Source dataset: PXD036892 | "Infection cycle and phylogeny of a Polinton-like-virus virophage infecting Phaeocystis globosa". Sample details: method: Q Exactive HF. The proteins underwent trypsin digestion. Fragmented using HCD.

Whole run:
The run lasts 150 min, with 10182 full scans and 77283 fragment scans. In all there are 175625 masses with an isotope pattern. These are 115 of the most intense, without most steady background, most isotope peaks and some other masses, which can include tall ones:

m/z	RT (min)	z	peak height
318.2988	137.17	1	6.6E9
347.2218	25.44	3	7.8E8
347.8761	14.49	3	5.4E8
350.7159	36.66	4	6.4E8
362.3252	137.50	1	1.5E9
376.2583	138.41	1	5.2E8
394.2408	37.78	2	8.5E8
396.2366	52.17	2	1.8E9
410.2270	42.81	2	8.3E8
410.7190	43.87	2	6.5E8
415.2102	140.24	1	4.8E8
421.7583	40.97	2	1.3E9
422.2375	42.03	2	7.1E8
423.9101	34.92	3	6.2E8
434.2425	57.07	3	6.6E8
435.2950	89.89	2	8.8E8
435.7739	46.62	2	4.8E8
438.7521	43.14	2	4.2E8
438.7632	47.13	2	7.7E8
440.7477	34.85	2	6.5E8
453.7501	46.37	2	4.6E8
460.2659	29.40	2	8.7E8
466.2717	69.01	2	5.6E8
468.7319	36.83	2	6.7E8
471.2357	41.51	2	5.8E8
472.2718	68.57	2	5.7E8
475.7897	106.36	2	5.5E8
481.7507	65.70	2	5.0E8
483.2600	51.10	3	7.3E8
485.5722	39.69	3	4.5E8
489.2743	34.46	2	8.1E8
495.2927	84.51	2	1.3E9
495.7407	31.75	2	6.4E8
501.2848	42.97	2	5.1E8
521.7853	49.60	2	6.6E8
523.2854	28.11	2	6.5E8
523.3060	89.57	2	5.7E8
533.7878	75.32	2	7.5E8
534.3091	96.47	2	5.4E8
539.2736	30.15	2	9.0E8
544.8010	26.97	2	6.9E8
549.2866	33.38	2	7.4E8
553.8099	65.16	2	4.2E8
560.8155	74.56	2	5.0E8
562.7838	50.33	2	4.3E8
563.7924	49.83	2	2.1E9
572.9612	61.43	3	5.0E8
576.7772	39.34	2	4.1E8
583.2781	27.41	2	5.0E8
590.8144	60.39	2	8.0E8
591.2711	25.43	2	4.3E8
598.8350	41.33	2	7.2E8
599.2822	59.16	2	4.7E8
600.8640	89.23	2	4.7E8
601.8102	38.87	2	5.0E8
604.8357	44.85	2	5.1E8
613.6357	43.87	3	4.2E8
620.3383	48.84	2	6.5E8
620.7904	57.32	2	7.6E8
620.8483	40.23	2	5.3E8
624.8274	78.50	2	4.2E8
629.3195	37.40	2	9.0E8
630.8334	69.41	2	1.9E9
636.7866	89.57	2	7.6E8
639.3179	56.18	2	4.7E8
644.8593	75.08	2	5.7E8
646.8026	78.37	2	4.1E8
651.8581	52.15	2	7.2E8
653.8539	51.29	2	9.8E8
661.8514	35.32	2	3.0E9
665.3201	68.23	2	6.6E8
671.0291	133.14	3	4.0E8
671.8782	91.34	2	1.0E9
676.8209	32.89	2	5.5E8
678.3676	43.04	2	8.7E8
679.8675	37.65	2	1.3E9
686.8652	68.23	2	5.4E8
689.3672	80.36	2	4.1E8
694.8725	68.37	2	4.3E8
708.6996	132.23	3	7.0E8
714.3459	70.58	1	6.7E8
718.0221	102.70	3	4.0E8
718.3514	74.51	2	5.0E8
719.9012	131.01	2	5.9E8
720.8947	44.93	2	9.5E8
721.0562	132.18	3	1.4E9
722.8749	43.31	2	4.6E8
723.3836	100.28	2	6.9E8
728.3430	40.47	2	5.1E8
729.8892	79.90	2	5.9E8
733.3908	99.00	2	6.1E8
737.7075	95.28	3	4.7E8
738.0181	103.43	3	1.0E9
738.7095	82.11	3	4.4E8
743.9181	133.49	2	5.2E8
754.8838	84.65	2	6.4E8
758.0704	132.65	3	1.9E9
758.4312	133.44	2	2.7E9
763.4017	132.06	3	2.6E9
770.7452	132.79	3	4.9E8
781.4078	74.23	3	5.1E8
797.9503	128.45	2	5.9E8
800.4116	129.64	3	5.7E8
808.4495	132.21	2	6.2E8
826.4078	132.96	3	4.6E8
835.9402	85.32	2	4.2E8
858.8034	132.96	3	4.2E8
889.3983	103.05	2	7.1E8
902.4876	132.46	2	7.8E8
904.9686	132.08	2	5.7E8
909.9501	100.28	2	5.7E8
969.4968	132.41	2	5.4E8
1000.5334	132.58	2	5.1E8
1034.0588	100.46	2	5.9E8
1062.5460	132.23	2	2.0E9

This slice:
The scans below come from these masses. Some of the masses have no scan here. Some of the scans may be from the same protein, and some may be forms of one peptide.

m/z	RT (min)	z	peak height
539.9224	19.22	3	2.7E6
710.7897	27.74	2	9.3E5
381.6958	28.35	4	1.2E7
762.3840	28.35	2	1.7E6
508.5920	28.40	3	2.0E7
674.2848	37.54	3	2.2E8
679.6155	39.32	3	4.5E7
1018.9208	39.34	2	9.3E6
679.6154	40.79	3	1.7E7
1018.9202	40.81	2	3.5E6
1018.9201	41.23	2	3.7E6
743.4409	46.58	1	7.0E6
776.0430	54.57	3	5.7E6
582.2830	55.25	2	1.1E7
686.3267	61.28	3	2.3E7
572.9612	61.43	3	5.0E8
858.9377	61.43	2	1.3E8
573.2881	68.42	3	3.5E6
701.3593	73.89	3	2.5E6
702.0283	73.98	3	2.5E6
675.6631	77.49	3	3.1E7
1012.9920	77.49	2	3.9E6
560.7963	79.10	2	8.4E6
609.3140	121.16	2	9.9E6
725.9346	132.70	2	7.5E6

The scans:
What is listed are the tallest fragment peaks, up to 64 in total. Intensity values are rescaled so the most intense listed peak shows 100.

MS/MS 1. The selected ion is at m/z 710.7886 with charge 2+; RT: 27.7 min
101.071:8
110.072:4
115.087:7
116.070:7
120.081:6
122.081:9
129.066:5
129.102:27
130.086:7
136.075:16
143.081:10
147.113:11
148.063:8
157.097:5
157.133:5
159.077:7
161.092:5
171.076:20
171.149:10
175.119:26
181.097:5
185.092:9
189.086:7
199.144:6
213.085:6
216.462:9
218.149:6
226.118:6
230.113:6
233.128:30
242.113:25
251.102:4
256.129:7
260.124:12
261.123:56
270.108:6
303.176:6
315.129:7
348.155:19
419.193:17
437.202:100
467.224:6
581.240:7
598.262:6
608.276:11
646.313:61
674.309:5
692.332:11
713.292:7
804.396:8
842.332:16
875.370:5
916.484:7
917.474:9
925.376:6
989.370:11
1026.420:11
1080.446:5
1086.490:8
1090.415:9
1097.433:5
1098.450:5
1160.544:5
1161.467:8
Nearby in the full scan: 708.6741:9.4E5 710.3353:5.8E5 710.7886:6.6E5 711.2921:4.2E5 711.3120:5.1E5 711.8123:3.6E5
Marked peaks:
  175.119 y1 +R
  467.224 y3 +YE
  598.262 y4 +M
  713.292 y5 +D
  842.332 y6 +E
  989.370 y7 +M[+15.9949]
  1090.415 y8 +T
  1161.467 y9 +A
  189.086 b2 +ST
  260.124 b3 +A
  925.376 y7-CH4SO
  1026.420 y8-CH4SO
  171.076 b2-H2O
  242.113 b3-H2O
  161.092 a2
  136.075 imm. Y
Call: STAATM[+15.9949]EDMYER
Estimated probability: 0.99
Alternatives: -
Protein: Ribulose bisphosphate carboxylase large chain (rbcL, G9FID8, Phaeocystis antarctica)

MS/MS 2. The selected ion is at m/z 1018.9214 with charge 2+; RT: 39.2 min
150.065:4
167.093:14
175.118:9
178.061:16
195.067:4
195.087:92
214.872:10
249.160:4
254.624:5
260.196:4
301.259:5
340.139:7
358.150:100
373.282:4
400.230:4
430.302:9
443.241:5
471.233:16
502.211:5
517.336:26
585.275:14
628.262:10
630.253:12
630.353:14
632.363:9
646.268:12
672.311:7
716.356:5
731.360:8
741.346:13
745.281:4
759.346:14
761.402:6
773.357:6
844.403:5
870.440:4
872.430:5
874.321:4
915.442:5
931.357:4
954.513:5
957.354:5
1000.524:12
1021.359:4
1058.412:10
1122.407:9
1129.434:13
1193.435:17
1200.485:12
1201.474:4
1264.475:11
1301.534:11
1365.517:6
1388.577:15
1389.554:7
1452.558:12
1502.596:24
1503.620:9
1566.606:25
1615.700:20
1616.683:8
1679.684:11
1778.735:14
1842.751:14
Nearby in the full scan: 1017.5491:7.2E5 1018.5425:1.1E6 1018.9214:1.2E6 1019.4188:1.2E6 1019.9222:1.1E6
Marked peaks:
  175.118 y1 +R
  630.253 y4 +M[+31.9898]YE
  745.281 y5 +D
  874.321 y6 +E
  1021.359 y7 +M[+15.9949]
  1122.407 y8 +T
  1193.435 y9 +A
  1264.475 y10 +A
  1365.517 y11 +T
  1452.558 y12 +S
  1566.606 y13 +N
  1679.684 y14 +L
  1842.751 y15 +Y
  195.087 b2 +GH
  358.150 b3 +Y
  471.233 b4 +L
  585.275 b5 +N
  672.311 b6 +S
  773.357 b7 +T
  844.403 b8 +A
  957.354 y7-CH4SO
  1058.412 y8-CH4SO
  1200.485 y10-CH4SO
  1301.534 y11-CH4SO
  1502.596 y13-CH4SO
  340.139 b3-H2O
  1389.554 b13-H2O
  167.093 a2
  443.241 a4
Call: GHYLNSTAATM[+15.9949]EDM[+31.9898]YER
Estimated probability: 0.85
Alternatives: -
Protein: Ribulose bisphosphate carboxylase large chain (rbcL, G9FID8, Phaeocystis antarctica)

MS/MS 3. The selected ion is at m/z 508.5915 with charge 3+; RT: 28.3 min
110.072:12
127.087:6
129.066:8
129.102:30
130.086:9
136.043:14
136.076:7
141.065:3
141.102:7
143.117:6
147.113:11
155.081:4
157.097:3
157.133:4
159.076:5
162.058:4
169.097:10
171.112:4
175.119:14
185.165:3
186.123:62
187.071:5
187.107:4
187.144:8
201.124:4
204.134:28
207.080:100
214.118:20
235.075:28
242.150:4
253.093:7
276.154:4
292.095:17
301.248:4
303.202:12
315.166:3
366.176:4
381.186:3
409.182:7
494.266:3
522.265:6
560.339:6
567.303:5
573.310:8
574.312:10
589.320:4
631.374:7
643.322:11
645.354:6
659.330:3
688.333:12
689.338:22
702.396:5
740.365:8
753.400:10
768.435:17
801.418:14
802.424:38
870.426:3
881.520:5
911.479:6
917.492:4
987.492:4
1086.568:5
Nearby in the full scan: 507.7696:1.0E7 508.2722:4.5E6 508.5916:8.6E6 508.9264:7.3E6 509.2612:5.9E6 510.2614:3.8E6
Marked peaks:
  147.113 y1 +K
  204.134 y2 +G
  303.202 y3 +V
  560.339 y6 +GTV
  631.374 y7 +A
  768.435 y8 +H
  881.520 y9 +I
  567.303 y11(2+) +DH
  645.354 y13(2+) +GV
  235.075 b2 +M[+31.9898]A
  292.095 b3 +G
  689.338 b14(2+)
  129.102 y1-H2O
  130.086 y1-NH3
  186.123 y2-H2O
  187.107 y2-NH3
  136.043 a1
  207.080 a2
  129.066 int(AG)
  141.065 int(GT-H2O)
  157.097 int(GV)
  159.076 int(GT)
  201.124 int(TV)
  253.093 int(DH)
  366.176 int(DHI)
  409.182 int(GVDH)
  110.072 imm. H
Call: M[+31.9898]AGVDHIHAGTVVGK
Estimated probability: 0.85
Alternatives: -
Protein: Ribulose bisphosphate carboxylase large chain (rbcL, G9FID8, Phaeocystis antarctica)

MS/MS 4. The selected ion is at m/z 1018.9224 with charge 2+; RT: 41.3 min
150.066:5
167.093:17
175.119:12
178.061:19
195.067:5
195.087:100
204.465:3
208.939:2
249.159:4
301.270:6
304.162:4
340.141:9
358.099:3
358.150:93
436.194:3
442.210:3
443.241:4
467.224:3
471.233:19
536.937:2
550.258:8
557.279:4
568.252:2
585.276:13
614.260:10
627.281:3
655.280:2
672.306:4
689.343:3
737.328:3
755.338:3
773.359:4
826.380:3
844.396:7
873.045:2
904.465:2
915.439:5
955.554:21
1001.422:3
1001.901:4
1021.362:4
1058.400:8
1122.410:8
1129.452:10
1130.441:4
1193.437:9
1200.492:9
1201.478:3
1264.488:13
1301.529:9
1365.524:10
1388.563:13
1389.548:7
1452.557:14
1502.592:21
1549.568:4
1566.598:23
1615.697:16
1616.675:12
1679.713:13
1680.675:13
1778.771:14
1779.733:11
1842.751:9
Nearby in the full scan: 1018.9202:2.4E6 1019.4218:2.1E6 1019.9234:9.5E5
Same precursor as scan 2, but 2 min later. A modification may sit on another residue here, which would move the fragments between the two sites. The peaks in common include scan 2's y8, y9, y10, y11, y12, y13, y14 and y15.
Marked peaks:
  175.119 y1 +R
  304.162 y2 +E
  467.224 y3 +Y
  614.260 y4 +M[+15.9949]
  1021.362 y7 +M[+31.9898]ED
  1122.410 y8 +T
  1193.437 y9 +A
  1264.488 y10 +A
  1365.524 y11 +T
  1452.557 y12 +S
  1566.598 y13 +N
  1679.713 y14 +L
  1842.751 y15 +Y
  195.087 b2 +GH
  358.150 b3 +Y
  471.233 b4 +L
  585.276 b5 +N
  672.306 b6 +S
  773.359 b7 +T
  844.396 b8 +A
  915.439 b9 +A
  550.258 y4-CH4SO
  1129.452 y9-CH4SO
  1301.529 y11-CH4SO
  1388.563 y12-CH4SO
  1549.568 y13-NH3
  1615.697 y14-CH4SO
  340.141 b3-H2O
  568.252 b5-NH3
  655.280 b6-NH3
  755.338 b7-H2O
  826.380 b8-H2O
  167.093 a2
  443.241 a4
  557.279 a5
Call: GHYLNSTAATM[+31.9898]EDM[+15.9949]YER
Estimated probability: 0.90
Alternatives: -
Protein: Ribulose bisphosphate carboxylase large chain (rbcL, G9FID8, Phaeocystis antarctica)

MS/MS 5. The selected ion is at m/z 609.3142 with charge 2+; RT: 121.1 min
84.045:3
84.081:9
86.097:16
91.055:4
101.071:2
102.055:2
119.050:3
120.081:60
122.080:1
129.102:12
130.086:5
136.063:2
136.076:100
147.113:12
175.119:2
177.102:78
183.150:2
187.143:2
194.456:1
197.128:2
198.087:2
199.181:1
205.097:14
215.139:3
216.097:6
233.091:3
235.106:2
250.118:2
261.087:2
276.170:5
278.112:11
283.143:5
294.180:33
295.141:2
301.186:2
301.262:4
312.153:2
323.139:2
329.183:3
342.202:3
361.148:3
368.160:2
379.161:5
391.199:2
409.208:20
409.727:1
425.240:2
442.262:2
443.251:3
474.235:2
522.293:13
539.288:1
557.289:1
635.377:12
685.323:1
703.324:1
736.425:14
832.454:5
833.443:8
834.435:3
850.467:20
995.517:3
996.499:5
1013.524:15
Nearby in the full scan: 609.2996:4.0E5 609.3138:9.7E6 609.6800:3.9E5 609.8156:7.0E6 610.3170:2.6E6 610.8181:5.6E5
Marked peaks:
  147.113 y1 +K
  294.180 y2 +F
  409.208 y3 +D
  522.293 y4 +L
  635.377 y5 +L
  736.425 y6 +T
  850.467 y7 +N
  1013.524 y8 +Y
  205.097 b2 +GF
  368.160 b3 +Y
  129.102 y1-H2O
  130.086 y1-NH3
  276.170 y2-H2O
  391.199 y3-H2O
  832.454 y7-H2O
  833.443 y7-NH3
  995.517 y8-H2O
  996.499 y8-NH3
  177.102 a2
  187.143 int(TL-CO)
  197.128 int(TL-H2O)
  198.087 int(NT-H2O)
  215.139 int(TL)
  216.097 int(NT)
  250.118 int(YN-CO)
  278.112 int(YN)
  329.183 int(NTL)
  342.202 int(LLD)
  361.148 int(YNT-H2O)
  379.161 int(YNT)
  442.262 int(NTLL)
  443.251 int(TLLD)
  84.081 imm. K-NH3
  86.097 imm. L/I
  120.081 imm. F
  136.076 imm. Y
Call: GFYNTLLDFK
Estimated probability: 0.99
Alternatives: -
Protein: Ribulose bisphosphate carboxylase large chain (rbcL, G9FID8, Phaeocystis antarctica)

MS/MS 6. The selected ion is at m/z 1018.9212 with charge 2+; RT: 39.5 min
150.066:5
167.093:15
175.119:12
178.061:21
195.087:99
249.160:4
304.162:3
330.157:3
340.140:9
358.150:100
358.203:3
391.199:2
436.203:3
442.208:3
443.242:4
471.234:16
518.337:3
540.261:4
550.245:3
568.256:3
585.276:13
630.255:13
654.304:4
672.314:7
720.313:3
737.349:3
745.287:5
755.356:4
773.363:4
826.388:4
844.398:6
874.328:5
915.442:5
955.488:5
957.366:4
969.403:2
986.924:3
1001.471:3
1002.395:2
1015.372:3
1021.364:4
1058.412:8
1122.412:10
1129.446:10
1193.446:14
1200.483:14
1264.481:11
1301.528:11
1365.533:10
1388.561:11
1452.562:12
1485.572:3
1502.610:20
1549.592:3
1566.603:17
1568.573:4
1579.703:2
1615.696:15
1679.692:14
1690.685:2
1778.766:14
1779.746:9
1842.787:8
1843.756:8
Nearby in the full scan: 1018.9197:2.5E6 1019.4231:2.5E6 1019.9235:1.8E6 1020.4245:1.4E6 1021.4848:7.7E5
Same precursor as scan 2 and at about the same time. The peaks in common include scan 2's y7, y8, y9, y10, y11, y12, y13 and y14.
Marked peaks:
  175.119 y1 +R
  304.162 y2 +E
  630.255 y4 +M[+31.9898]Y
  745.287 y5 +D
  874.328 y6 +E
  1021.364 y7 +M[+15.9949]
  1122.412 y8 +T
  1193.446 y9 +A
  1264.481 y10 +A
  1365.533 y11 +T
  1452.562 y12 +S
  1566.603 y13 +N
  1679.692 y14 +L
  195.087 b2 +GH
  358.150 b3 +Y
  471.234 b4 +L
  585.276 b5 +N
  672.314 b6 +S
  773.363 b7 +T
  844.398 b8 +A
  915.442 b9 +A
  957.366 y7-CH4SO
  1058.412 y8-CH4SO
  1129.446 y9-CH4SO
  1200.483 y10-CH4SO
  1301.528 y11-CH4SO
  1388.561 y12-CH4SO
  1502.610 y13-CH4SO
  1549.592 y13-NH3
  1615.696 y14-CH4SO
  1778.766 y15-CH4SO
  340.140 b3-H2O
  568.256 b5-NH3
  654.304 b6-H2O
  755.356 b7-H2O
  826.388 b8-H2O
  167.093 a2
  330.157 a3
  443.242 a4
  986.924 precursor-CH4SO(2+)
  391.199 int(YLN)
Call: GHYLNSTAATM[+15.9949]EDM[+31.9898]YER
Estimated probability: 0.90
Alternatives: -
Protein: Ribulose bisphosphate carboxylase large chain (rbcL, G9FID8, Phaeocystis antarctica)

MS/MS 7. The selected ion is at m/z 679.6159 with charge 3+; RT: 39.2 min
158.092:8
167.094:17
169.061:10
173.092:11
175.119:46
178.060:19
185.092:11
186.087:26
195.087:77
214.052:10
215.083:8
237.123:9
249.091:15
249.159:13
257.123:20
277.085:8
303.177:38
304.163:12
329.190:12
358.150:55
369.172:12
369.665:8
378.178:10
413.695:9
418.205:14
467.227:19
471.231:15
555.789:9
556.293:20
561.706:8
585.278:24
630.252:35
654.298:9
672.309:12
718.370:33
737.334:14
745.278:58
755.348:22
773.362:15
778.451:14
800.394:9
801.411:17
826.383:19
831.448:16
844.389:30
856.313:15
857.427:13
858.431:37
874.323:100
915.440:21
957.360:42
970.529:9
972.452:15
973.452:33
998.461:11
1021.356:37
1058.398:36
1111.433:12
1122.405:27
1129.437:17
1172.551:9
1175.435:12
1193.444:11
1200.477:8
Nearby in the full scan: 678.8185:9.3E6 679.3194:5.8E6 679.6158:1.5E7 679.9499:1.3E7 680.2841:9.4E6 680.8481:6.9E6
The same neutral mass as scan 6, at another charge and at about the same time. Recurring here: scan 6's y1, y2, y4, y5, y6, y7, y8 and y9.
Marked peaks:
  175.119 y1 +R
  304.163 y2 +E
  467.227 y3 +Y
  630.252 y4 +M[+31.9898]
  745.278 y5 +D
  874.323 y6 +E
  1021.356 y7 +M[+15.9949]
  1122.405 y8 +T
  561.706 y8(2+)
  1193.444 y9 +A
  195.087 b2 +GH
  358.150 b3 +Y
  471.231 b4 +L
  585.278 b5 +N
  672.309 b6 +S
  773.362 b7 +T
  844.389 b8 +A
  915.440 b9 +A
  158.092 y1-NH3
  856.313 y6-H2O
  957.360 y7-CH4SO
  1129.437 y9-CH4SO
  1175.435 y9-H2O
  1200.477 y10-CH4SO
  654.298 b6-H2O
  755.348 b7-H2O
  378.178 b7-H2O(2+)
  826.383 b8-H2O
  413.695 b8-H2O(2+)
  998.461 b10-H2O
  167.094 a2
  173.092 int(TA)
  249.091 int(TM[+15.9949])
  277.085 int(M[+15.9949]E)
Call: GHYLNSTAATM[+15.9949]EDM[+31.9898]YER
Estimated probability: 0.90
Alternatives: -
Protein: Ribulose bisphosphate carboxylase large chain (rbcL, G9FID8, Phaeocystis antarctica)

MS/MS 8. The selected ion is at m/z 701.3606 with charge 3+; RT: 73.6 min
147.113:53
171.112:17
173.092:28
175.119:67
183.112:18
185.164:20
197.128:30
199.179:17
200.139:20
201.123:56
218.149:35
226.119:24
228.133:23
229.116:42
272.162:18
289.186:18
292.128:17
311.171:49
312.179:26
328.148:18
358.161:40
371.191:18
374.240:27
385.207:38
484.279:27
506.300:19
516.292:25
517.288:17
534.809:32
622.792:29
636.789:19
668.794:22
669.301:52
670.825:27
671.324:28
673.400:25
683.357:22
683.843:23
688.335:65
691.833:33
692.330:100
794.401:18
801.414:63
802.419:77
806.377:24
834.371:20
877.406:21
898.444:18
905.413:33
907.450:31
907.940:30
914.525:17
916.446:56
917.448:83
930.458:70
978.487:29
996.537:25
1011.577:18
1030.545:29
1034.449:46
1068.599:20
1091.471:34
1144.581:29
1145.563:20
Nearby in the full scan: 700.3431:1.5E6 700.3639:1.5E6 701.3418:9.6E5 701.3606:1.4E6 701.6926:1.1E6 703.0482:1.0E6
Marked peaks:
  147.113 y1 +K
  218.149 y2 +A
  289.186 y3 +A
  673.400 y6 +LRD
  914.525 y8 +QI
  1011.577 y9 +P
  506.300 y9(2+)
  1068.599 y10 +G
  534.809 y10(2+)
  834.371 b7
  905.413 b8 +A
  1034.449 b9 +E
  1091.471 b10 +G
  907.450 b16(2+)
  978.487 b18(2+) +AA
  200.139 y2-H2O
  201.123 y2-NH3
  272.162 y3-NH3
  898.444 b16-H2O(2+)
  806.377 a7
Call: NEGRDYVAEGPQILRDAAK
Estimated probability: 0.99
Alternatives: -
Protein: Ribulose bisphosphate carboxylase large chain (rbcL, G9FID8, Phaeocystis antarctica)

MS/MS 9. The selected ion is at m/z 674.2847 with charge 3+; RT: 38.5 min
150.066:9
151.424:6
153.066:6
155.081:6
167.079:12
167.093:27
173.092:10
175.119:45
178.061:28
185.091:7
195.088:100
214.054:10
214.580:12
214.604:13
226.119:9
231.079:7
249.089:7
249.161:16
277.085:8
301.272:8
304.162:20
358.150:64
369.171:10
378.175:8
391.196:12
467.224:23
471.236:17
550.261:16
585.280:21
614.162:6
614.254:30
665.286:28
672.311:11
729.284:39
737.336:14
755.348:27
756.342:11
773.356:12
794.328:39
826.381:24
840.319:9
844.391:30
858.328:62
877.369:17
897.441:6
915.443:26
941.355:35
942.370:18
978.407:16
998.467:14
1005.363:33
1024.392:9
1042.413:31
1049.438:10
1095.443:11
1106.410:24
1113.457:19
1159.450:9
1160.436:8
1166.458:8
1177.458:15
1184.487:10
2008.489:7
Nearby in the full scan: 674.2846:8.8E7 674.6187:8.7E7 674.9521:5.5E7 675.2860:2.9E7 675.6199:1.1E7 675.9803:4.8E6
Against scan 7, this peptide measures about 15.99 Da lighter. The peaks in common include scan 7's b5, b6, b7, b8, b9, y1, y2 and y3. Shifted by that mass: that scan's y7 to 1005.363, y8 to 1106.410, y9 to 1177.458.
Marked peaks:
  175.119 y1 +R
  304.162 y2 +E
  467.224 y3 +Y
  1005.363 y7
  1106.410 y8 +T
  1177.458 y9 +A
  195.088 b2 +GH
  358.150 b3 +Y
  471.236 b4 +L
  585.280 b5 +N
  672.311 b6 +S
  773.356 b7 +T
  844.391 b8 +A
  915.443 b9 +A
  1159.450 y9-H2O
  1160.436 y9-NH3
  755.348 b7-H2O
  378.175 b7-H2O(2+)
  826.381 b8-H2O
  998.467 b10-H2O
  167.093 a2
  155.081 int(TA-H2O)
  173.092 int(TA)
  391.196 int(YLN)
Call: GHYLNSTAATMEDM[+31.9898]YER
Estimated probability: 0.55
Alternatives: GHYLNSTAATM[+31.9898]EDMYER 0.35
Protein: Ribulose bisphosphate carboxylase large chain (rbcL, G9FID8, Phaeocystis antarctica)

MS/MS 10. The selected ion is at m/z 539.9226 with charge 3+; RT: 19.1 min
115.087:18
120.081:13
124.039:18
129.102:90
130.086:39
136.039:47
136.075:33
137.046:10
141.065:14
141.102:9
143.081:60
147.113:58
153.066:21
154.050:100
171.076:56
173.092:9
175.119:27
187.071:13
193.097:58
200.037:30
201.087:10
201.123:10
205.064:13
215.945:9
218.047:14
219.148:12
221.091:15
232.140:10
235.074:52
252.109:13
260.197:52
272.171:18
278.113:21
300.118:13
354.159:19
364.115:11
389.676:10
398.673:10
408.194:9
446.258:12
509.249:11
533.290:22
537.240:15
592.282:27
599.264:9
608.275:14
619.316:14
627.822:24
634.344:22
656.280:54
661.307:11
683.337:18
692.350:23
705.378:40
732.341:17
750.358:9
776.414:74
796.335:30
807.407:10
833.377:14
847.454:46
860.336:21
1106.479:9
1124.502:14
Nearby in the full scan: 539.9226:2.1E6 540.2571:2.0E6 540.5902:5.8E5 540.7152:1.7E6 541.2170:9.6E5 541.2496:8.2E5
Marked peaks:
  147.113 y1 +K
  260.197 y2 +I
  446.258 y4 +GE
  533.290 y5 +S
  634.344 y6 +T
  705.378 y7 +A
  776.414 y8 +A
  847.454 y9 +A
  627.822 y13(2+)
  692.350 y14(2+) +E
  235.074 b2 +SM[+15.9949]
  364.115 b3 +E
  129.102 y1-H2O
  130.086 y1-NH3
  619.316 y13-NH3(2+)
  683.337 y14-H2O(2+)
  171.076 b2-CH4SO
  300.118 b3-CH4SO
Call: SM[+15.9949]EGVNHAAATSGEIK
Estimated probability: 0.99
Alternatives: -
Protein: Ribulose bisphosphate carboxylase large chain (rbcL, G9FID8, Phaeocystis antarctica)

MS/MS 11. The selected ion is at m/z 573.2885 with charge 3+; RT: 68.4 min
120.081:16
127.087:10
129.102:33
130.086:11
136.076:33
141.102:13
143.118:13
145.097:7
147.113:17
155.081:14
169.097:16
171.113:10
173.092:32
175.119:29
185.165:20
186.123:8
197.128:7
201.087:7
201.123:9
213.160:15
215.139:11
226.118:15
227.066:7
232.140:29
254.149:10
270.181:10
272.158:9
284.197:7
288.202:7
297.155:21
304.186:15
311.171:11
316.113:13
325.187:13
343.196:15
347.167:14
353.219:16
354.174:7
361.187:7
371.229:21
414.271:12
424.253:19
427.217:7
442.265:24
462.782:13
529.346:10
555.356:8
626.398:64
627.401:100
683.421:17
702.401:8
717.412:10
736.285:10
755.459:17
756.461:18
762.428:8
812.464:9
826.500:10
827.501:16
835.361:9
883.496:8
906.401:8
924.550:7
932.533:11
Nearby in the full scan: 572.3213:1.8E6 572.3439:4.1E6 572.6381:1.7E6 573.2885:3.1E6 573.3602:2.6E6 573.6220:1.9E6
Marked peaks:
  175.119 y1 +R
  288.202 y2 +L
  529.346 y4 +QI
  626.398 y5 +P
  683.421 y6 +G
  812.464 y7 +E
  883.496 y8 +A
  736.285 b6
  835.361 b7 +V
  906.401 b8 +A
  227.066 b2-H2O
  136.076 imm. Y
Call: N[+0.9840]EGRDYVAEGPQILR
Estimated probability: 0.95
Alternatives: -
Protein: Ribulose bisphosphate carboxylase large chain (rbcL, G9FID8, Phaeocystis antarctica)

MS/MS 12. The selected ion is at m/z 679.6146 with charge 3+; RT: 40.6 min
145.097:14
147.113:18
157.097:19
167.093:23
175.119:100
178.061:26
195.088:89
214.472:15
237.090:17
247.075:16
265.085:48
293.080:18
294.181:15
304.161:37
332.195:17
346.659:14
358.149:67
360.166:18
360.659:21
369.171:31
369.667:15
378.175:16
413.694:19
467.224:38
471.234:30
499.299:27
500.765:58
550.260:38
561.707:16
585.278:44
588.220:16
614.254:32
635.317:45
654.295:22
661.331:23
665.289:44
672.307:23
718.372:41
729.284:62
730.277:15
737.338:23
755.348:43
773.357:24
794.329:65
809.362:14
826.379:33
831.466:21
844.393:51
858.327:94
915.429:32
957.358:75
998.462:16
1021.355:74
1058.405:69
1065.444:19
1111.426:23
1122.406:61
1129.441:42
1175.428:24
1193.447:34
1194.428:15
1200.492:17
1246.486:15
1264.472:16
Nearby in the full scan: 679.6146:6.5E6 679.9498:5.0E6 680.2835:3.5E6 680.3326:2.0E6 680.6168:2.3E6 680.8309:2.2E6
The same precursor as scan 7. A modification may sit on another residue here, which would move the fragments between the two sites. Shared peaks include scan 7's b9, y1, y2, y3, y7, y8, y8(2+) and y9.
Marked peaks:
  175.119 y1 +R
  304.161 y2 +E
  467.224 y3 +Y
  614.254 y4 +M[+15.9949]
  729.284 y5 +D
  858.327 y6 +E
  1021.355 y7 +M[+31.9898]
  1122.406 y8 +T
  561.707 y8(2+)
  1193.447 y9 +A
  1264.472 y10 +A
  195.088 b2 +GH
  358.149 b3 +Y
  471.234 b4 +L
  585.278 b5 +N
  672.307 b6 +S
  773.357 b7 +T
  844.393 b8 +A
  915.429 b9 +A
  550.260 y4-CH4SO
  665.289 y5-CH4SO
  794.329 y6-CH4SO
  957.358 y7-CH4SO
  1058.405 y8-CH4SO
  1129.441 y9-CH4SO
  1175.428 y9-H2O
  588.220 y9-H2O(2+)
  654.295 b6-H2O
  755.348 b7-H2O
  378.175 b7-H2O(2+)
  826.379 b8-H2O
  413.694 b8-H2O(2+)
  998.462 b10-H2O
  167.093 a2
  237.090 int(TM[+31.9898]-CO)
  247.075 int(TM[+31.9898]-H2O)
  265.085 int(TM[+31.9898])
  293.080 int(M[+31.9898]E)
Call: GHYLNSTAATM[+31.9898]EDM[+15.9949]YER
Estimated probability: 0.90
Alternatives: -
Protein: Ribulose bisphosphate carboxylase large chain (rbcL, G9FID8, Phaeocystis antarctica)

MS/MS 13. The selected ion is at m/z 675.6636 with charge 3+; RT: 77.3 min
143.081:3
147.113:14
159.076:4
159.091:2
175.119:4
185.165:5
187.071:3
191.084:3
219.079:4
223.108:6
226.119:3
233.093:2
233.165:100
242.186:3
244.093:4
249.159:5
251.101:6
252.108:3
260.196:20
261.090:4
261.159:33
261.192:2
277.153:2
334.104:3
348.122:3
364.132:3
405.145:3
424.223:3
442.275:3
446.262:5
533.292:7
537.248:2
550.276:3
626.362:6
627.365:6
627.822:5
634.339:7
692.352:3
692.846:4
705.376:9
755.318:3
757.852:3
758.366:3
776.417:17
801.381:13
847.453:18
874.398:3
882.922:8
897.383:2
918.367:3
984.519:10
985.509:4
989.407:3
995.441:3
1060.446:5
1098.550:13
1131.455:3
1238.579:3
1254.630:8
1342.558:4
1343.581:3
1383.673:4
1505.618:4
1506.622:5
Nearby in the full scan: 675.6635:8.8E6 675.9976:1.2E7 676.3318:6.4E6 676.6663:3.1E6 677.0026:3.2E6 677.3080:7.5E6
Against scan 10, this peptide measures about 407.22 Da heavier. Shared peaks include scan 10's y4, y5, y6, y7, y8, y9, y13(2+) and y14(2+).
Marked peaks:
  147.113 y1 +K
  260.196 y2 +I
  446.262 y4 +GE
  533.292 y5 +S
  634.339 y6 +T
  705.376 y7 +A
  776.417 y8 +A
  847.453 y9 +A
  984.519 y10 +H
  1098.550 y11 +N
  1254.630 y13 +GV
  627.822 y13(2+)
  1383.673 y14 +E
  692.352 y14(2+)
  801.381 y16(2+) +SM
  882.922 y17(2+) +Y
  261.159 b2 +FL
  424.223 b3 +Y
  242.186 y2-H2O
  874.398 b17-H2O(2+)
  233.165 a2
  143.081 int(AA)
  159.076 int(EG-CO)
  187.071 int(EG)
  191.084 int(SM-CO)
  219.079 int(SM)
  223.108 int(YS-CO)
  233.093 int(ME-CO)
  249.159 int(LY-CO)
  251.101 int(YS)
  252.108 int(NH)
  261.090 int(ME)
  277.153 int(LY)
  348.122 int(SME)
  405.145 int(SMEG)
Call: FLYSMEGVNHAAATSGEIK
Estimated probability: 0.99
Alternatives: -
Protein: Ribulose bisphosphate carboxylase large chain (rbcL, G9FID8, Phaeocystis antarctica)

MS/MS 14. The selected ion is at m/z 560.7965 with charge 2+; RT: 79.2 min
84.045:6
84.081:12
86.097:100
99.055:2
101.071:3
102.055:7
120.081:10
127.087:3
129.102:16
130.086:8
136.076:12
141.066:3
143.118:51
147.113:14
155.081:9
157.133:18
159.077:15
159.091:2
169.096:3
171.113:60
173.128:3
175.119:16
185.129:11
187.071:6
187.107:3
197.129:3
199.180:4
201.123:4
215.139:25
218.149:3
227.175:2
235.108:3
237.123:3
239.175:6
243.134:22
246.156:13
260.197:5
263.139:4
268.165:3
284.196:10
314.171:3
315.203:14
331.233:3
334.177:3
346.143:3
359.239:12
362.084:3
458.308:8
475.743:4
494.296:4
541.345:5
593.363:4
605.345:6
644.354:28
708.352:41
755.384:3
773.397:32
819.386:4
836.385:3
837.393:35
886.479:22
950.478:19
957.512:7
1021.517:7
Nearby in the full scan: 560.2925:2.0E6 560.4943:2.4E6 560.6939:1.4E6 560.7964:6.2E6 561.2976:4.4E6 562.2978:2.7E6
Marked peaks:
  175.119 y1 +R
  246.156 y2 +A
  359.239 y3 +L
  458.308 y4 +V
  605.345 y5 +M[+15.9949]
  708.352 y6 +C
  837.393 y7 +E
  950.478 y8 +L
  475.743 y8(2+)
  1021.517 y9 +A
  171.113 b2 +VA
  284.196 b3 +L
  541.345 y5-CH4SO
  644.354 y6-CH4SO
  773.397 y7-CH4SO
  819.386 y7-H2O
  886.479 y8-CH4SO
  957.512 y9-CH4SO
  143.118 a2
  157.133 int(AL-CO)
  185.129 int(AL)
  215.139 int(LE-CO)
  243.134 int(LE)
  314.171 int(ALE)
  346.143 int(LEC)
  84.045 imm. E-H2O
  86.097 imm. L/I
  102.055 imm. E
Call: VALECM[+15.9949]VLAR
Estimated probability: 0.99
Alternatives: -
Protein: Ribulose bisphosphate carboxylase large chain (rbcL, G9FID8, Phaeocystis antarctica)

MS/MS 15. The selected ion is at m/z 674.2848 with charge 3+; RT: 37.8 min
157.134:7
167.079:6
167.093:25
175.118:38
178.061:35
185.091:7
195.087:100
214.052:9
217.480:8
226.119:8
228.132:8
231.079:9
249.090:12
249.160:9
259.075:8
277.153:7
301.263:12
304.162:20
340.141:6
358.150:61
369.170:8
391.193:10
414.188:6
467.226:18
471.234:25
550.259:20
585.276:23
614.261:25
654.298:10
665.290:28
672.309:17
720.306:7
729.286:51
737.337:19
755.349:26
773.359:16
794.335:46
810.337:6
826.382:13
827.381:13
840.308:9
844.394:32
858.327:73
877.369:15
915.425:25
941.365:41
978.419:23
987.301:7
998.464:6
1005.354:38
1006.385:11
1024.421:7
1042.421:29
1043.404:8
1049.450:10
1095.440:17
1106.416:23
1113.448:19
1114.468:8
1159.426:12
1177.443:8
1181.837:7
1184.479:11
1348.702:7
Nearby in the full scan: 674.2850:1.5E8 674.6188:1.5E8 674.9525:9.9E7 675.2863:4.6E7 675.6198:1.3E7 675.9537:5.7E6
Relative to scan 12, this peptide measures about 15.99 Da lighter. The peaks in common include that scan's b5, b6, b7, b8, b9, y1, y2 and y3. Moved by the same mass: scan 12's y7 to 1005.354, y8 to 1106.416, y9 to 1177.443.
Marked peaks:
  175.118 y1 +R
  304.162 y2 +E
  467.226 y3 +Y
  1005.354 y7
  1106.416 y8 +T
  1177.443 y9 +A
  195.087 b2 +GH
  358.150 b3 +Y
  471.234 b4 +L
  585.276 b5 +N
  672.309 b6 +S
  773.359 b7 +T
  844.394 b8 +A
  915.425 b9 +A
  1159.426 y9-H2O
  340.141 b3-H2O
  654.298 b6-H2O
  755.349 b7-H2O
  826.382 b8-H2O
  827.381 b8-NH3
  414.188 b8-NH3(2+)
  998.464 b10-H2O
  167.093 a2
  228.132 int(LN)
  249.160 int(YL-CO)
  277.153 int(YL)
Call: GHYLNSTAATMEDM[+31.9898]YER
Estimated probability: 0.60
Alternatives: GHYLNSTAATM[+31.9898]EDMYER 0.25
Protein: Ribulose bisphosphate carboxylase large chain (rbcL, G9FID8, Phaeocystis antarctica)

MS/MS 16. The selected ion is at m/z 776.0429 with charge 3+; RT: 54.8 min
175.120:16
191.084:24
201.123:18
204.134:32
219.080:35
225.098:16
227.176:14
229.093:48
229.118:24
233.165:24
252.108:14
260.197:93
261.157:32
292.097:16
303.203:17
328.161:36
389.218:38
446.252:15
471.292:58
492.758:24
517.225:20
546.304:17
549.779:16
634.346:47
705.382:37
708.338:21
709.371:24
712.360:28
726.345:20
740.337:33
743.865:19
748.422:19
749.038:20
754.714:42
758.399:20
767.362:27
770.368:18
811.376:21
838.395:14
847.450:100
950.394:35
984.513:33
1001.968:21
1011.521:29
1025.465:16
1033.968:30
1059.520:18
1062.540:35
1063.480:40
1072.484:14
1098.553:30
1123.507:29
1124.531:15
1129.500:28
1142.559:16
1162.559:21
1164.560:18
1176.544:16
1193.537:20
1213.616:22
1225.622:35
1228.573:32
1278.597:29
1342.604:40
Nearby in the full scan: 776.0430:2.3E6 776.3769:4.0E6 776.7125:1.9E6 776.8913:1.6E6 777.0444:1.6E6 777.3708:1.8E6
Relative to scan 10, the neutral mass is about 708.36 Da heavier. The peaks in common include scan 10's y2, y6, y7 and y9. Moved by the same mass: that scan's b3 to 1072.484 (b8 here).
Marked peaks:
  260.197 y2 +IK
  634.346 y6
  705.382 y7 +A
  847.450 y9 +AA
  984.513 y10 +H
  492.758 y10(2+)
  1098.553 y11 +N
  549.779 y11(2+)
  546.304 b4
  709.371 b5 +Y
  1072.484 b8 +SM[+15.9949]E
  1129.500 b9 +G
  1228.573 b10 +V
  1342.604 b11 +N
  740.337 b12(2+) +H
  811.376 b14(2+) +AA
  1033.968 b19(2+)
  758.399 y8-H2O
  838.395 b15-NH3(2+)
  1025.465 b19-NH3(2+)
  754.714 precursor-CH4SO(3+)
  770.368 precursor-NH3(3+)
Call: ERFLYSM[+15.9949]EGVNHAAATSGEIK
Estimated probability: 0.99
Alternatives: -
Protein: Ribulose bisphosphate carboxylase large chain (rbcL, G9FID8, Phaeocystis antarctica)

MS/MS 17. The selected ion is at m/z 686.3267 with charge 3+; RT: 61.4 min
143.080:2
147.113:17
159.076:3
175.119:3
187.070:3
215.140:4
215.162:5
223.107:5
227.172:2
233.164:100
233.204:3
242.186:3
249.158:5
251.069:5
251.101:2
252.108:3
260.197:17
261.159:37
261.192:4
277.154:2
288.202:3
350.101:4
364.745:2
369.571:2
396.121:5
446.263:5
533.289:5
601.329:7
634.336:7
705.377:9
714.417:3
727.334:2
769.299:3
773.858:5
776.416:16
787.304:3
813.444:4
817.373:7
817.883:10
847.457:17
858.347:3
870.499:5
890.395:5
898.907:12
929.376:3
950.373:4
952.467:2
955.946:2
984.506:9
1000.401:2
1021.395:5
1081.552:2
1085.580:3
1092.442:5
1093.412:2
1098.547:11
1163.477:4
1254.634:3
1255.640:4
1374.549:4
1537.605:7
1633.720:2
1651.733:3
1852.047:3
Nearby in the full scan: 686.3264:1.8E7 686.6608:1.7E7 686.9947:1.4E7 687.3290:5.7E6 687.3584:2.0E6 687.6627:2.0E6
Against scan 13, this peptide measures about 31.99 Da heavier. The peaks in common include scan 13's y5, y6, y7, y8, y9, y10, y11 and y13. Shifted by that mass, divided by the ion's charge: scan 13's y16(2+) to 817.373, y17(2+) to 898.907.
Marked peaks:
  147.113 y1 +K
  260.197 y2 +I
  446.263 y4 +GE
  533.289 y5 +S
  634.336 y6 +T
  705.377 y7 +A
  776.416 y8 +A
  847.457 y9 +A
  984.506 y10 +H
  1098.547 y11 +N
  1254.634 y13 +GV
  773.858 y15(2+) +M[+31.9898]E
  1633.720 y16 +S
  817.373 y16(2+)
  898.907 y17(2+) +Y
  261.159 b2 +FL
  955.946 b18(2+)
  242.186 y2-H2O
  890.395 b17-H2O(2+)
  233.164 a2
  143.080 int(AA)
  159.076 int(EG-CO)
  187.070 int(EG)
  223.107 int(YS-CO)
  249.158 int(LY-CO)
  251.069 int(SM[+31.9898])
  251.101 int(YS)
  252.108 int(NH)
  277.154 int(LY)
  350.101 int(M[+31.9898]EG)
  1255.640 y13 isotope
Call: FLYSM[+31.9898]EGVNHAAATSGEIK
Estimated probability: 0.90
Alternatives: -
Protein: Ribulose bisphosphate carboxylase large chain (rbcL, G9FID8, Phaeocystis antarctica)

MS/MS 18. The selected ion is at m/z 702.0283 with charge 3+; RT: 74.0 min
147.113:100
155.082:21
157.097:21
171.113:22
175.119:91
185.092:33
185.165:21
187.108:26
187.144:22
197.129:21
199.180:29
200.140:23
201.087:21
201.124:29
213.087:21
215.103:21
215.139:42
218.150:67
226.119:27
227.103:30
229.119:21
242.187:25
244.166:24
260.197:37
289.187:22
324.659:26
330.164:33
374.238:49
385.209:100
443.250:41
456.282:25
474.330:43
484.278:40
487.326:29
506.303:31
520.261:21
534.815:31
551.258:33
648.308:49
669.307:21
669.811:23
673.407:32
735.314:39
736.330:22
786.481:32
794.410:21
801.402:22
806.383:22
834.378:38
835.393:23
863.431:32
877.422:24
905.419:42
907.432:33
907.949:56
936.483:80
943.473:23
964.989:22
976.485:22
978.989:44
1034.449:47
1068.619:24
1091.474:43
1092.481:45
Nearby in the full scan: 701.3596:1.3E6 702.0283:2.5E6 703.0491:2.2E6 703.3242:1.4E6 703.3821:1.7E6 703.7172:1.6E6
Marked peaks:
  147.113 y1 +K
  218.150 y2 +A
  289.187 y3 +A
  673.407 y6 +LRD
  786.481 y7 +I
  506.303 y9(2+) +PQ
  1068.619 y10 +G
  534.815 y10(2+)
  735.314 b6
  834.378 b7 +V
  905.419 b8 +A
  1034.449 b9 +E
  1091.474 b10 +G
  907.432 b16(2+)
  200.140 y2-H2O
  201.124 y2-NH3
  806.383 a7
  877.422 a8
  1092.481 b10 isotope
Call: NEGRDYVAEGPQILRDAAK as its M+2 isotope
Estimated probability: 0.99
Alternatives: -
Protein: Ribulose bisphosphate carboxylase large chain (rbcL, G9FID8, Phaeocystis antarctica)

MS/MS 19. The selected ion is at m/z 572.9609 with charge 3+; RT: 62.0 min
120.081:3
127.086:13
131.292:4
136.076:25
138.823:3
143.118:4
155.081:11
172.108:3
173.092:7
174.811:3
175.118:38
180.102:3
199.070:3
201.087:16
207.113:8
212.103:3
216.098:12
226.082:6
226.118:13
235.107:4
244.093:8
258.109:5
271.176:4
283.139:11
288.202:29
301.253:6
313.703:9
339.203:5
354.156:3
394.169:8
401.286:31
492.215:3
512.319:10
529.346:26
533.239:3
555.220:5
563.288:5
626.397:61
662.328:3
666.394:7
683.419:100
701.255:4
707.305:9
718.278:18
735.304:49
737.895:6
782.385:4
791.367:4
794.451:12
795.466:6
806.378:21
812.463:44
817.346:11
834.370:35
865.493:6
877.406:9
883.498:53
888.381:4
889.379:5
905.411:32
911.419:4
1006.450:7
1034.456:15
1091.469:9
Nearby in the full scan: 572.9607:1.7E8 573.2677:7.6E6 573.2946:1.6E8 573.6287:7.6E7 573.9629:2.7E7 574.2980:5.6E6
Relative to scan 11, the neutral mass is about 0.98 Da lighter. The peaks in common include that scan's y1, y2, y4, y5, y6, y7 and y8. Shifted by that mass: that scan's b6 to 735.304, b7 to 834.370, b8 to 905.411.
Marked peaks:
  175.118 y1 +R
  288.202 y2 +L
  401.286 y3 +I
  529.346 y4 +Q
  626.397 y5 +P
  313.703 y5(2+)
  683.419 y6 +G
  812.463 y7 +E
  883.498 y8 +A
  244.093 b2 +NE
  735.304 b6
  834.370 b7 +V
  905.411 b8 +A
  1034.456 b9 +E
  1091.469 b10 +G
  271.176 y2-NH3
  512.319 y4-NH3
  666.394 y6-NH3
  794.451 y7-H2O
  865.493 y8-H2O
  226.082 b2-H2O
  555.220 b5-NH3
  718.278 b6-NH3
  817.346 b7-NH3
  888.381 b8-NH3
  216.098 a2
  707.305 a6
  806.378 a7
  127.086 int(GP-CO)
  155.081 int(GP)
  173.092 int(AE-CO)
  201.087 int(AE)
  226.118 int(PQ)
  258.109 int(AEG)
  283.139 int(GPQ)
  339.203 int(PQI)
  136.076 imm. Y
  889.379 b8-NH3 isotope
Call: NEGRDYVAEGPQILR
Estimated probability: 0.99
Alternatives: -
Protein: Ribulose bisphosphate carboxylase large chain (rbcL, G9FID8, Phaeocystis antarctica)

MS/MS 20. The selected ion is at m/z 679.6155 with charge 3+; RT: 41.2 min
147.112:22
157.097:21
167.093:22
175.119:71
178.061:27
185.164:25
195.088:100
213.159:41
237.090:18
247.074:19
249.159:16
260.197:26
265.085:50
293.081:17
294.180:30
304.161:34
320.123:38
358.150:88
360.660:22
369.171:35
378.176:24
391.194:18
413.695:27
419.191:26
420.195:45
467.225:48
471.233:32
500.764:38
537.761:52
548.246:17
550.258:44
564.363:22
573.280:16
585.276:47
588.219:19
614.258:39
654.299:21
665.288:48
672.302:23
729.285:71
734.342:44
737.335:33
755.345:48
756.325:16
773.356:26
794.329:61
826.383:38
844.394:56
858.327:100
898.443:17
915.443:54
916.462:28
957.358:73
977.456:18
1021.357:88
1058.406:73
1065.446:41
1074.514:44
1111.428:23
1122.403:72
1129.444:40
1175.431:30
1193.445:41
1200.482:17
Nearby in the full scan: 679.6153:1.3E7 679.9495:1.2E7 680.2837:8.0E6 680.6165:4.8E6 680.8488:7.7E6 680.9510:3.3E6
The same precursor as scan 7, but 2 min later. A modification may sit on another residue here, which would move the fragments between the two sites. Recurring here: that scan's b7, b8, y1, y2, y3, y7, y8 and y9.
Marked peaks:
  175.119 y1 +R
  304.161 y2 +E
  467.225 y3 +Y
  614.258 y4 +M[+15.9949]
  729.285 y5 +D
  858.327 y6 +E
  1021.357 y7 +M[+31.9898]
  1122.403 y8 +T
  1193.445 y9 +A
  195.088 b2 +GH
  358.150 b3 +Y
  471.233 b4 +L
  585.276 b5 +N
  672.302 b6 +S
  773.356 b7 +T
  844.394 b8 +A
  550.258 y4-CH4SO
  665.288 y5-CH4SO
  794.329 y6-CH4SO
  957.358 y7-CH4SO
  1058.406 y8-CH4SO
  1129.444 y9-CH4SO
  1175.431 y9-H2O
  588.219 y9-H2O(2+)
  1200.482 y10-CH4SO
  654.299 b6-H2O
  755.345 b7-H2O
  756.325 b7-NH3
  378.176 b7-H2O(2+)
  826.383 b8-H2O
  413.695 b8-H2O(2+)
  167.093 a2
  237.090 int(TM[+31.9898]-CO)
  247.074 int(TM[+31.9898]-H2O)
  265.085 int(TM[+31.9898])
  293.081 int(M[+31.9898]E)
  391.194 int(YLN)
Call: GHYLNSTAATM[+31.9898]EDM[+15.9949]YER
Estimated probability: 0.90
Alternatives: -
Protein: Ribulose bisphosphate carboxylase large chain (rbcL, G9FID8, Phaeocystis antarctica)

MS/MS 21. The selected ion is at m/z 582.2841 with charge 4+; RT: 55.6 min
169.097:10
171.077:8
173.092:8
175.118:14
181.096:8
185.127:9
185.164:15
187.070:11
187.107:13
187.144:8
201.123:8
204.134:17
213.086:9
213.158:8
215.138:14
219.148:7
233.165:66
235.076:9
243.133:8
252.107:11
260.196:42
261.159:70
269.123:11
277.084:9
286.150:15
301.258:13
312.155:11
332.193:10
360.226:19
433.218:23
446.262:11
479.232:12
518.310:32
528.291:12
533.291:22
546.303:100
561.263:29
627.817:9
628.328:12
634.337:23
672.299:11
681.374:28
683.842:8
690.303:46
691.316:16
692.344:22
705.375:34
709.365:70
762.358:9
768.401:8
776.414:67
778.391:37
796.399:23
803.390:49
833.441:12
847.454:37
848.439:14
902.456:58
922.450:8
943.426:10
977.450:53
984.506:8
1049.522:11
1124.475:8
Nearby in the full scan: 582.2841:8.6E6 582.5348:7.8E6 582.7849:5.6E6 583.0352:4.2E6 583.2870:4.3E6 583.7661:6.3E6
Same neutral mass as scan 16, at another charge. Shared peaks include that scan's b4, b5, y2, y6, y7, y9 and y10.
Marked peaks:
  260.196 y2 +IK
  446.262 y4 +GE
  533.291 y5 +S
  634.337 y6 +T
  705.375 y7 +A
  776.414 y8 +A
  847.454 y9 +A
  984.506 y10 +H
  627.817 y13(2+) +GVN
  692.344 y14(2+) +E
  286.150 b2 +ER
  433.218 b3 +F
  546.303 b4 +L
  709.365 b5 +Y
  796.399 b6 +S
  943.426 b7 +M[+15.9949]
  269.123 b2-NH3
  528.291 b4-H2O
  778.391 b6-H2O
  518.310 a4
  681.374 a5
  768.401 a6
  173.092 int(AT)
  187.070 int(EG)
  215.138 int(EI-CO)
  233.165 int(FL-CO)
  235.076 int(SM[+15.9949])
  243.133 int(EI)
  252.107 int(NH)
  261.159 int(FL)
  277.084 int(M[+15.9949]E)
Call: ERFLYSM[+15.9949]EGVNHAAATSGEIK
Estimated probability: 0.99
Alternatives: -
Protein: Ribulose bisphosphate carboxylase large chain (rbcL, G9FID8, Phaeocystis antarctica)

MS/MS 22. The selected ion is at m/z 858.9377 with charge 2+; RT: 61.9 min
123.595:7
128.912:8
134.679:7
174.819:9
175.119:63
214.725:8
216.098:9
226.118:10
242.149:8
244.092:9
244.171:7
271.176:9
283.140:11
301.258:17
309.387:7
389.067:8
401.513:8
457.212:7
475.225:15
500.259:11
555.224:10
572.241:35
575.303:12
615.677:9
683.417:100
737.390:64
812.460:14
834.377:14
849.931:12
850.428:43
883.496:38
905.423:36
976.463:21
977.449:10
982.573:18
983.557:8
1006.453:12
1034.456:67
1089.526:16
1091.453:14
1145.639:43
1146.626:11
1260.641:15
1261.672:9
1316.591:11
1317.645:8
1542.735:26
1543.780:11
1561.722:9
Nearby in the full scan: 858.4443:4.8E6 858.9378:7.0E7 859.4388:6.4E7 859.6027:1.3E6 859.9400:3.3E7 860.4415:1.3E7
Same neutral mass as scan 19, in a different charge state and at about the same time. Shared peaks include that scan's b7, b8, b9, b10, y1, y6, y7 and y8.
Marked peaks:
  175.119 y1 +R
  683.417 y6
  812.460 y7 +E
  883.496 y8 +A
  982.573 y9 +V
  1145.639 y10 +Y
  1260.641 y11 +D
  737.390 y13(2+) +GR
  244.092 b2 +NE
  457.212 b4 +GR
  572.241 b5 +D
  834.377 b7 +YV
  905.423 b8 +A
  1034.456 b9 +E
  1091.453 b10 +G
  1316.591 b12 +PQ
  1542.735 b14 +IL
  271.176 y2-NH3
  555.224 b5-NH3
  216.098 a2
  1006.453 a9
  849.931 precursor-H2O(2+)
  850.428 precursor-NH3(2+)
  226.118 int(PQ)
  242.149 int(QI)
  283.140 int(GPQ)
Call: NEGRDYVAEGPQILR
Estimated probability: 0.99
Alternatives: -
Protein: Ribulose bisphosphate carboxylase large chain (rbcL, G9FID8, Phaeocystis antarctica)

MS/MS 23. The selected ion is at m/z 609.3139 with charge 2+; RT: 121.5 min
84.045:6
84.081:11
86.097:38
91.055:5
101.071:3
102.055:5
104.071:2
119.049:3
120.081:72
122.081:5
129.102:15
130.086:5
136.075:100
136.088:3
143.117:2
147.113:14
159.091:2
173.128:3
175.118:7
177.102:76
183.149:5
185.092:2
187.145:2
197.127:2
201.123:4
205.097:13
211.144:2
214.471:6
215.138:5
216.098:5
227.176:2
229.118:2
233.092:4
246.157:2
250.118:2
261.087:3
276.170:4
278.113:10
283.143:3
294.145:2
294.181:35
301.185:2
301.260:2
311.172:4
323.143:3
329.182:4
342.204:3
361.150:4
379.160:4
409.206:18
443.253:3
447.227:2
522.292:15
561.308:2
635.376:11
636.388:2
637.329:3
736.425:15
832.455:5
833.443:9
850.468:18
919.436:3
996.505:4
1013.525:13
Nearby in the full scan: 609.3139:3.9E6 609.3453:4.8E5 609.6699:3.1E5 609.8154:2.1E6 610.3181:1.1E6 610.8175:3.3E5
Same precursor as scan 5 and at about the same time. Recurring here: scan 5's y1, y2, y3, y4, y5, y6, y7 and y8.
Marked peaks:
  147.113 y1 +K
  294.181 y2 +F
  409.206 y3 +D
  522.292 y4 +L
  635.376 y5 +L
  736.425 y6 +T
  850.468 y7 +N
  1013.525 y8 +Y
  205.097 b2 +GF
  129.102 y1-H2O
  130.086 y1-NH3
  276.170 y2-H2O
  832.455 y7-H2O
  833.443 y7-NH3
  996.505 y8-NH3
  177.102 a2
  187.145 int(TL-CO)
  197.127 int(TL-H2O)
  201.123 int(LD-CO)
  215.138 int(TL)
  216.098 int(NT)
  227.176 int(LL)
  229.118 int(LD)
  250.118 int(YN-CO)
  278.113 int(YN)
  311.172 int(NTL-H2O)
  329.182 int(NTL)
  342.204 int(LLD)
  361.150 int(YNT-H2O)
  379.160 int(YNT)
  443.253 int(TLLD)
  84.081 imm. K-NH3
  86.097 imm. L/I
  120.081 imm. F
  136.075 imm. Y
Call: GFYNTLLDFK
Estimated probability: 0.99
Alternatives: -
Protein: Ribulose bisphosphate carboxylase large chain (rbcL, G9FID8, Phaeocystis antarctica)

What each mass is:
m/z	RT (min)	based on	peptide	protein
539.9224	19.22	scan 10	SM[+15.9949]EGVNHAAATSGEIK	rbcL
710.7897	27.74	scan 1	STAATM[+15.9949]EDMYER	rbcL
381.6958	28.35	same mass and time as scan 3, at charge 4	M[+31.9898]AGVDHIHAGTVVGK	rbcL
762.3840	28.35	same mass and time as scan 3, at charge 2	M[+31.9898]AGVDHIHAGTVVGK	rbcL
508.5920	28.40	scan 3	M[+31.9898]AGVDHIHAGTVVGK	rbcL
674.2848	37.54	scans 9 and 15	GHYLNSTAATMEDM[+31.9898]YER (site uncertain)	rbcL
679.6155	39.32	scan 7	GHYLNSTAATM[+15.9949]EDM[+31.9898]YER	rbcL
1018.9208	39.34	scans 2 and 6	GHYLNSTAATM[+15.9949]EDM[+31.9898]YER	rbcL
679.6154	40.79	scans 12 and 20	GHYLNSTAATM[+31.9898]EDM[+15.9949]YER	rbcL
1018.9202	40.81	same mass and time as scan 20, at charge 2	GHYLNSTAATM[+31.9898]EDM[+15.9949]YER	rbcL
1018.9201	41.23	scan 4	GHYLNSTAATM[+31.9898]EDM[+15.9949]YER	rbcL
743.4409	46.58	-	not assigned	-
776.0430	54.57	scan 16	ERFLYSM[+15.9949]EGVNHAAATSGEIK	rbcL
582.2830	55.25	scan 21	ERFLYSM[+15.9949]EGVNHAAATSGEIK	rbcL
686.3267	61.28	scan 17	FLYSM[+31.9898]EGVNHAAATSGEIK	rbcL
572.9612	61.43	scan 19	NEGRDYVAEGPQILR	rbcL
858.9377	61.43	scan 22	NEGRDYVAEGPQILR	rbcL
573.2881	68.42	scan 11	N[+0.9840]EGRDYVAEGPQILR	rbcL
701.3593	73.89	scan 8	NEGRDYVAEGPQILRDAAK	rbcL
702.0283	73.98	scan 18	NEGRDYVAEGPQILRDAAK as its M+2 isotope	rbcL
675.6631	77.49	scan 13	FLYSMEGVNHAAATSGEIK	rbcL
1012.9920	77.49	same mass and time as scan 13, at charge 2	FLYSMEGVNHAAATSGEIK	rbcL
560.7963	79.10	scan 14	VALECM[+15.9949]VLAR	rbcL
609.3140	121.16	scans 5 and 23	GFYNTLLDFK	rbcL
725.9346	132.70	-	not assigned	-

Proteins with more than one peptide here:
- Scans 1, 2, 3, 4, 5, 6, 7, 8, 9, 10, 11, 12, 13, 14, 15, 16, 17, 18, 19, 20, 21, 22 and 23: 10 peptides of Ribulose bisphosphate carboxylase large chain (rbcL, G9FID8, Phaeocystis antarctica). These scans cover residues 220-257, 323-337, 347-356 and 425-453 of its 488 residues.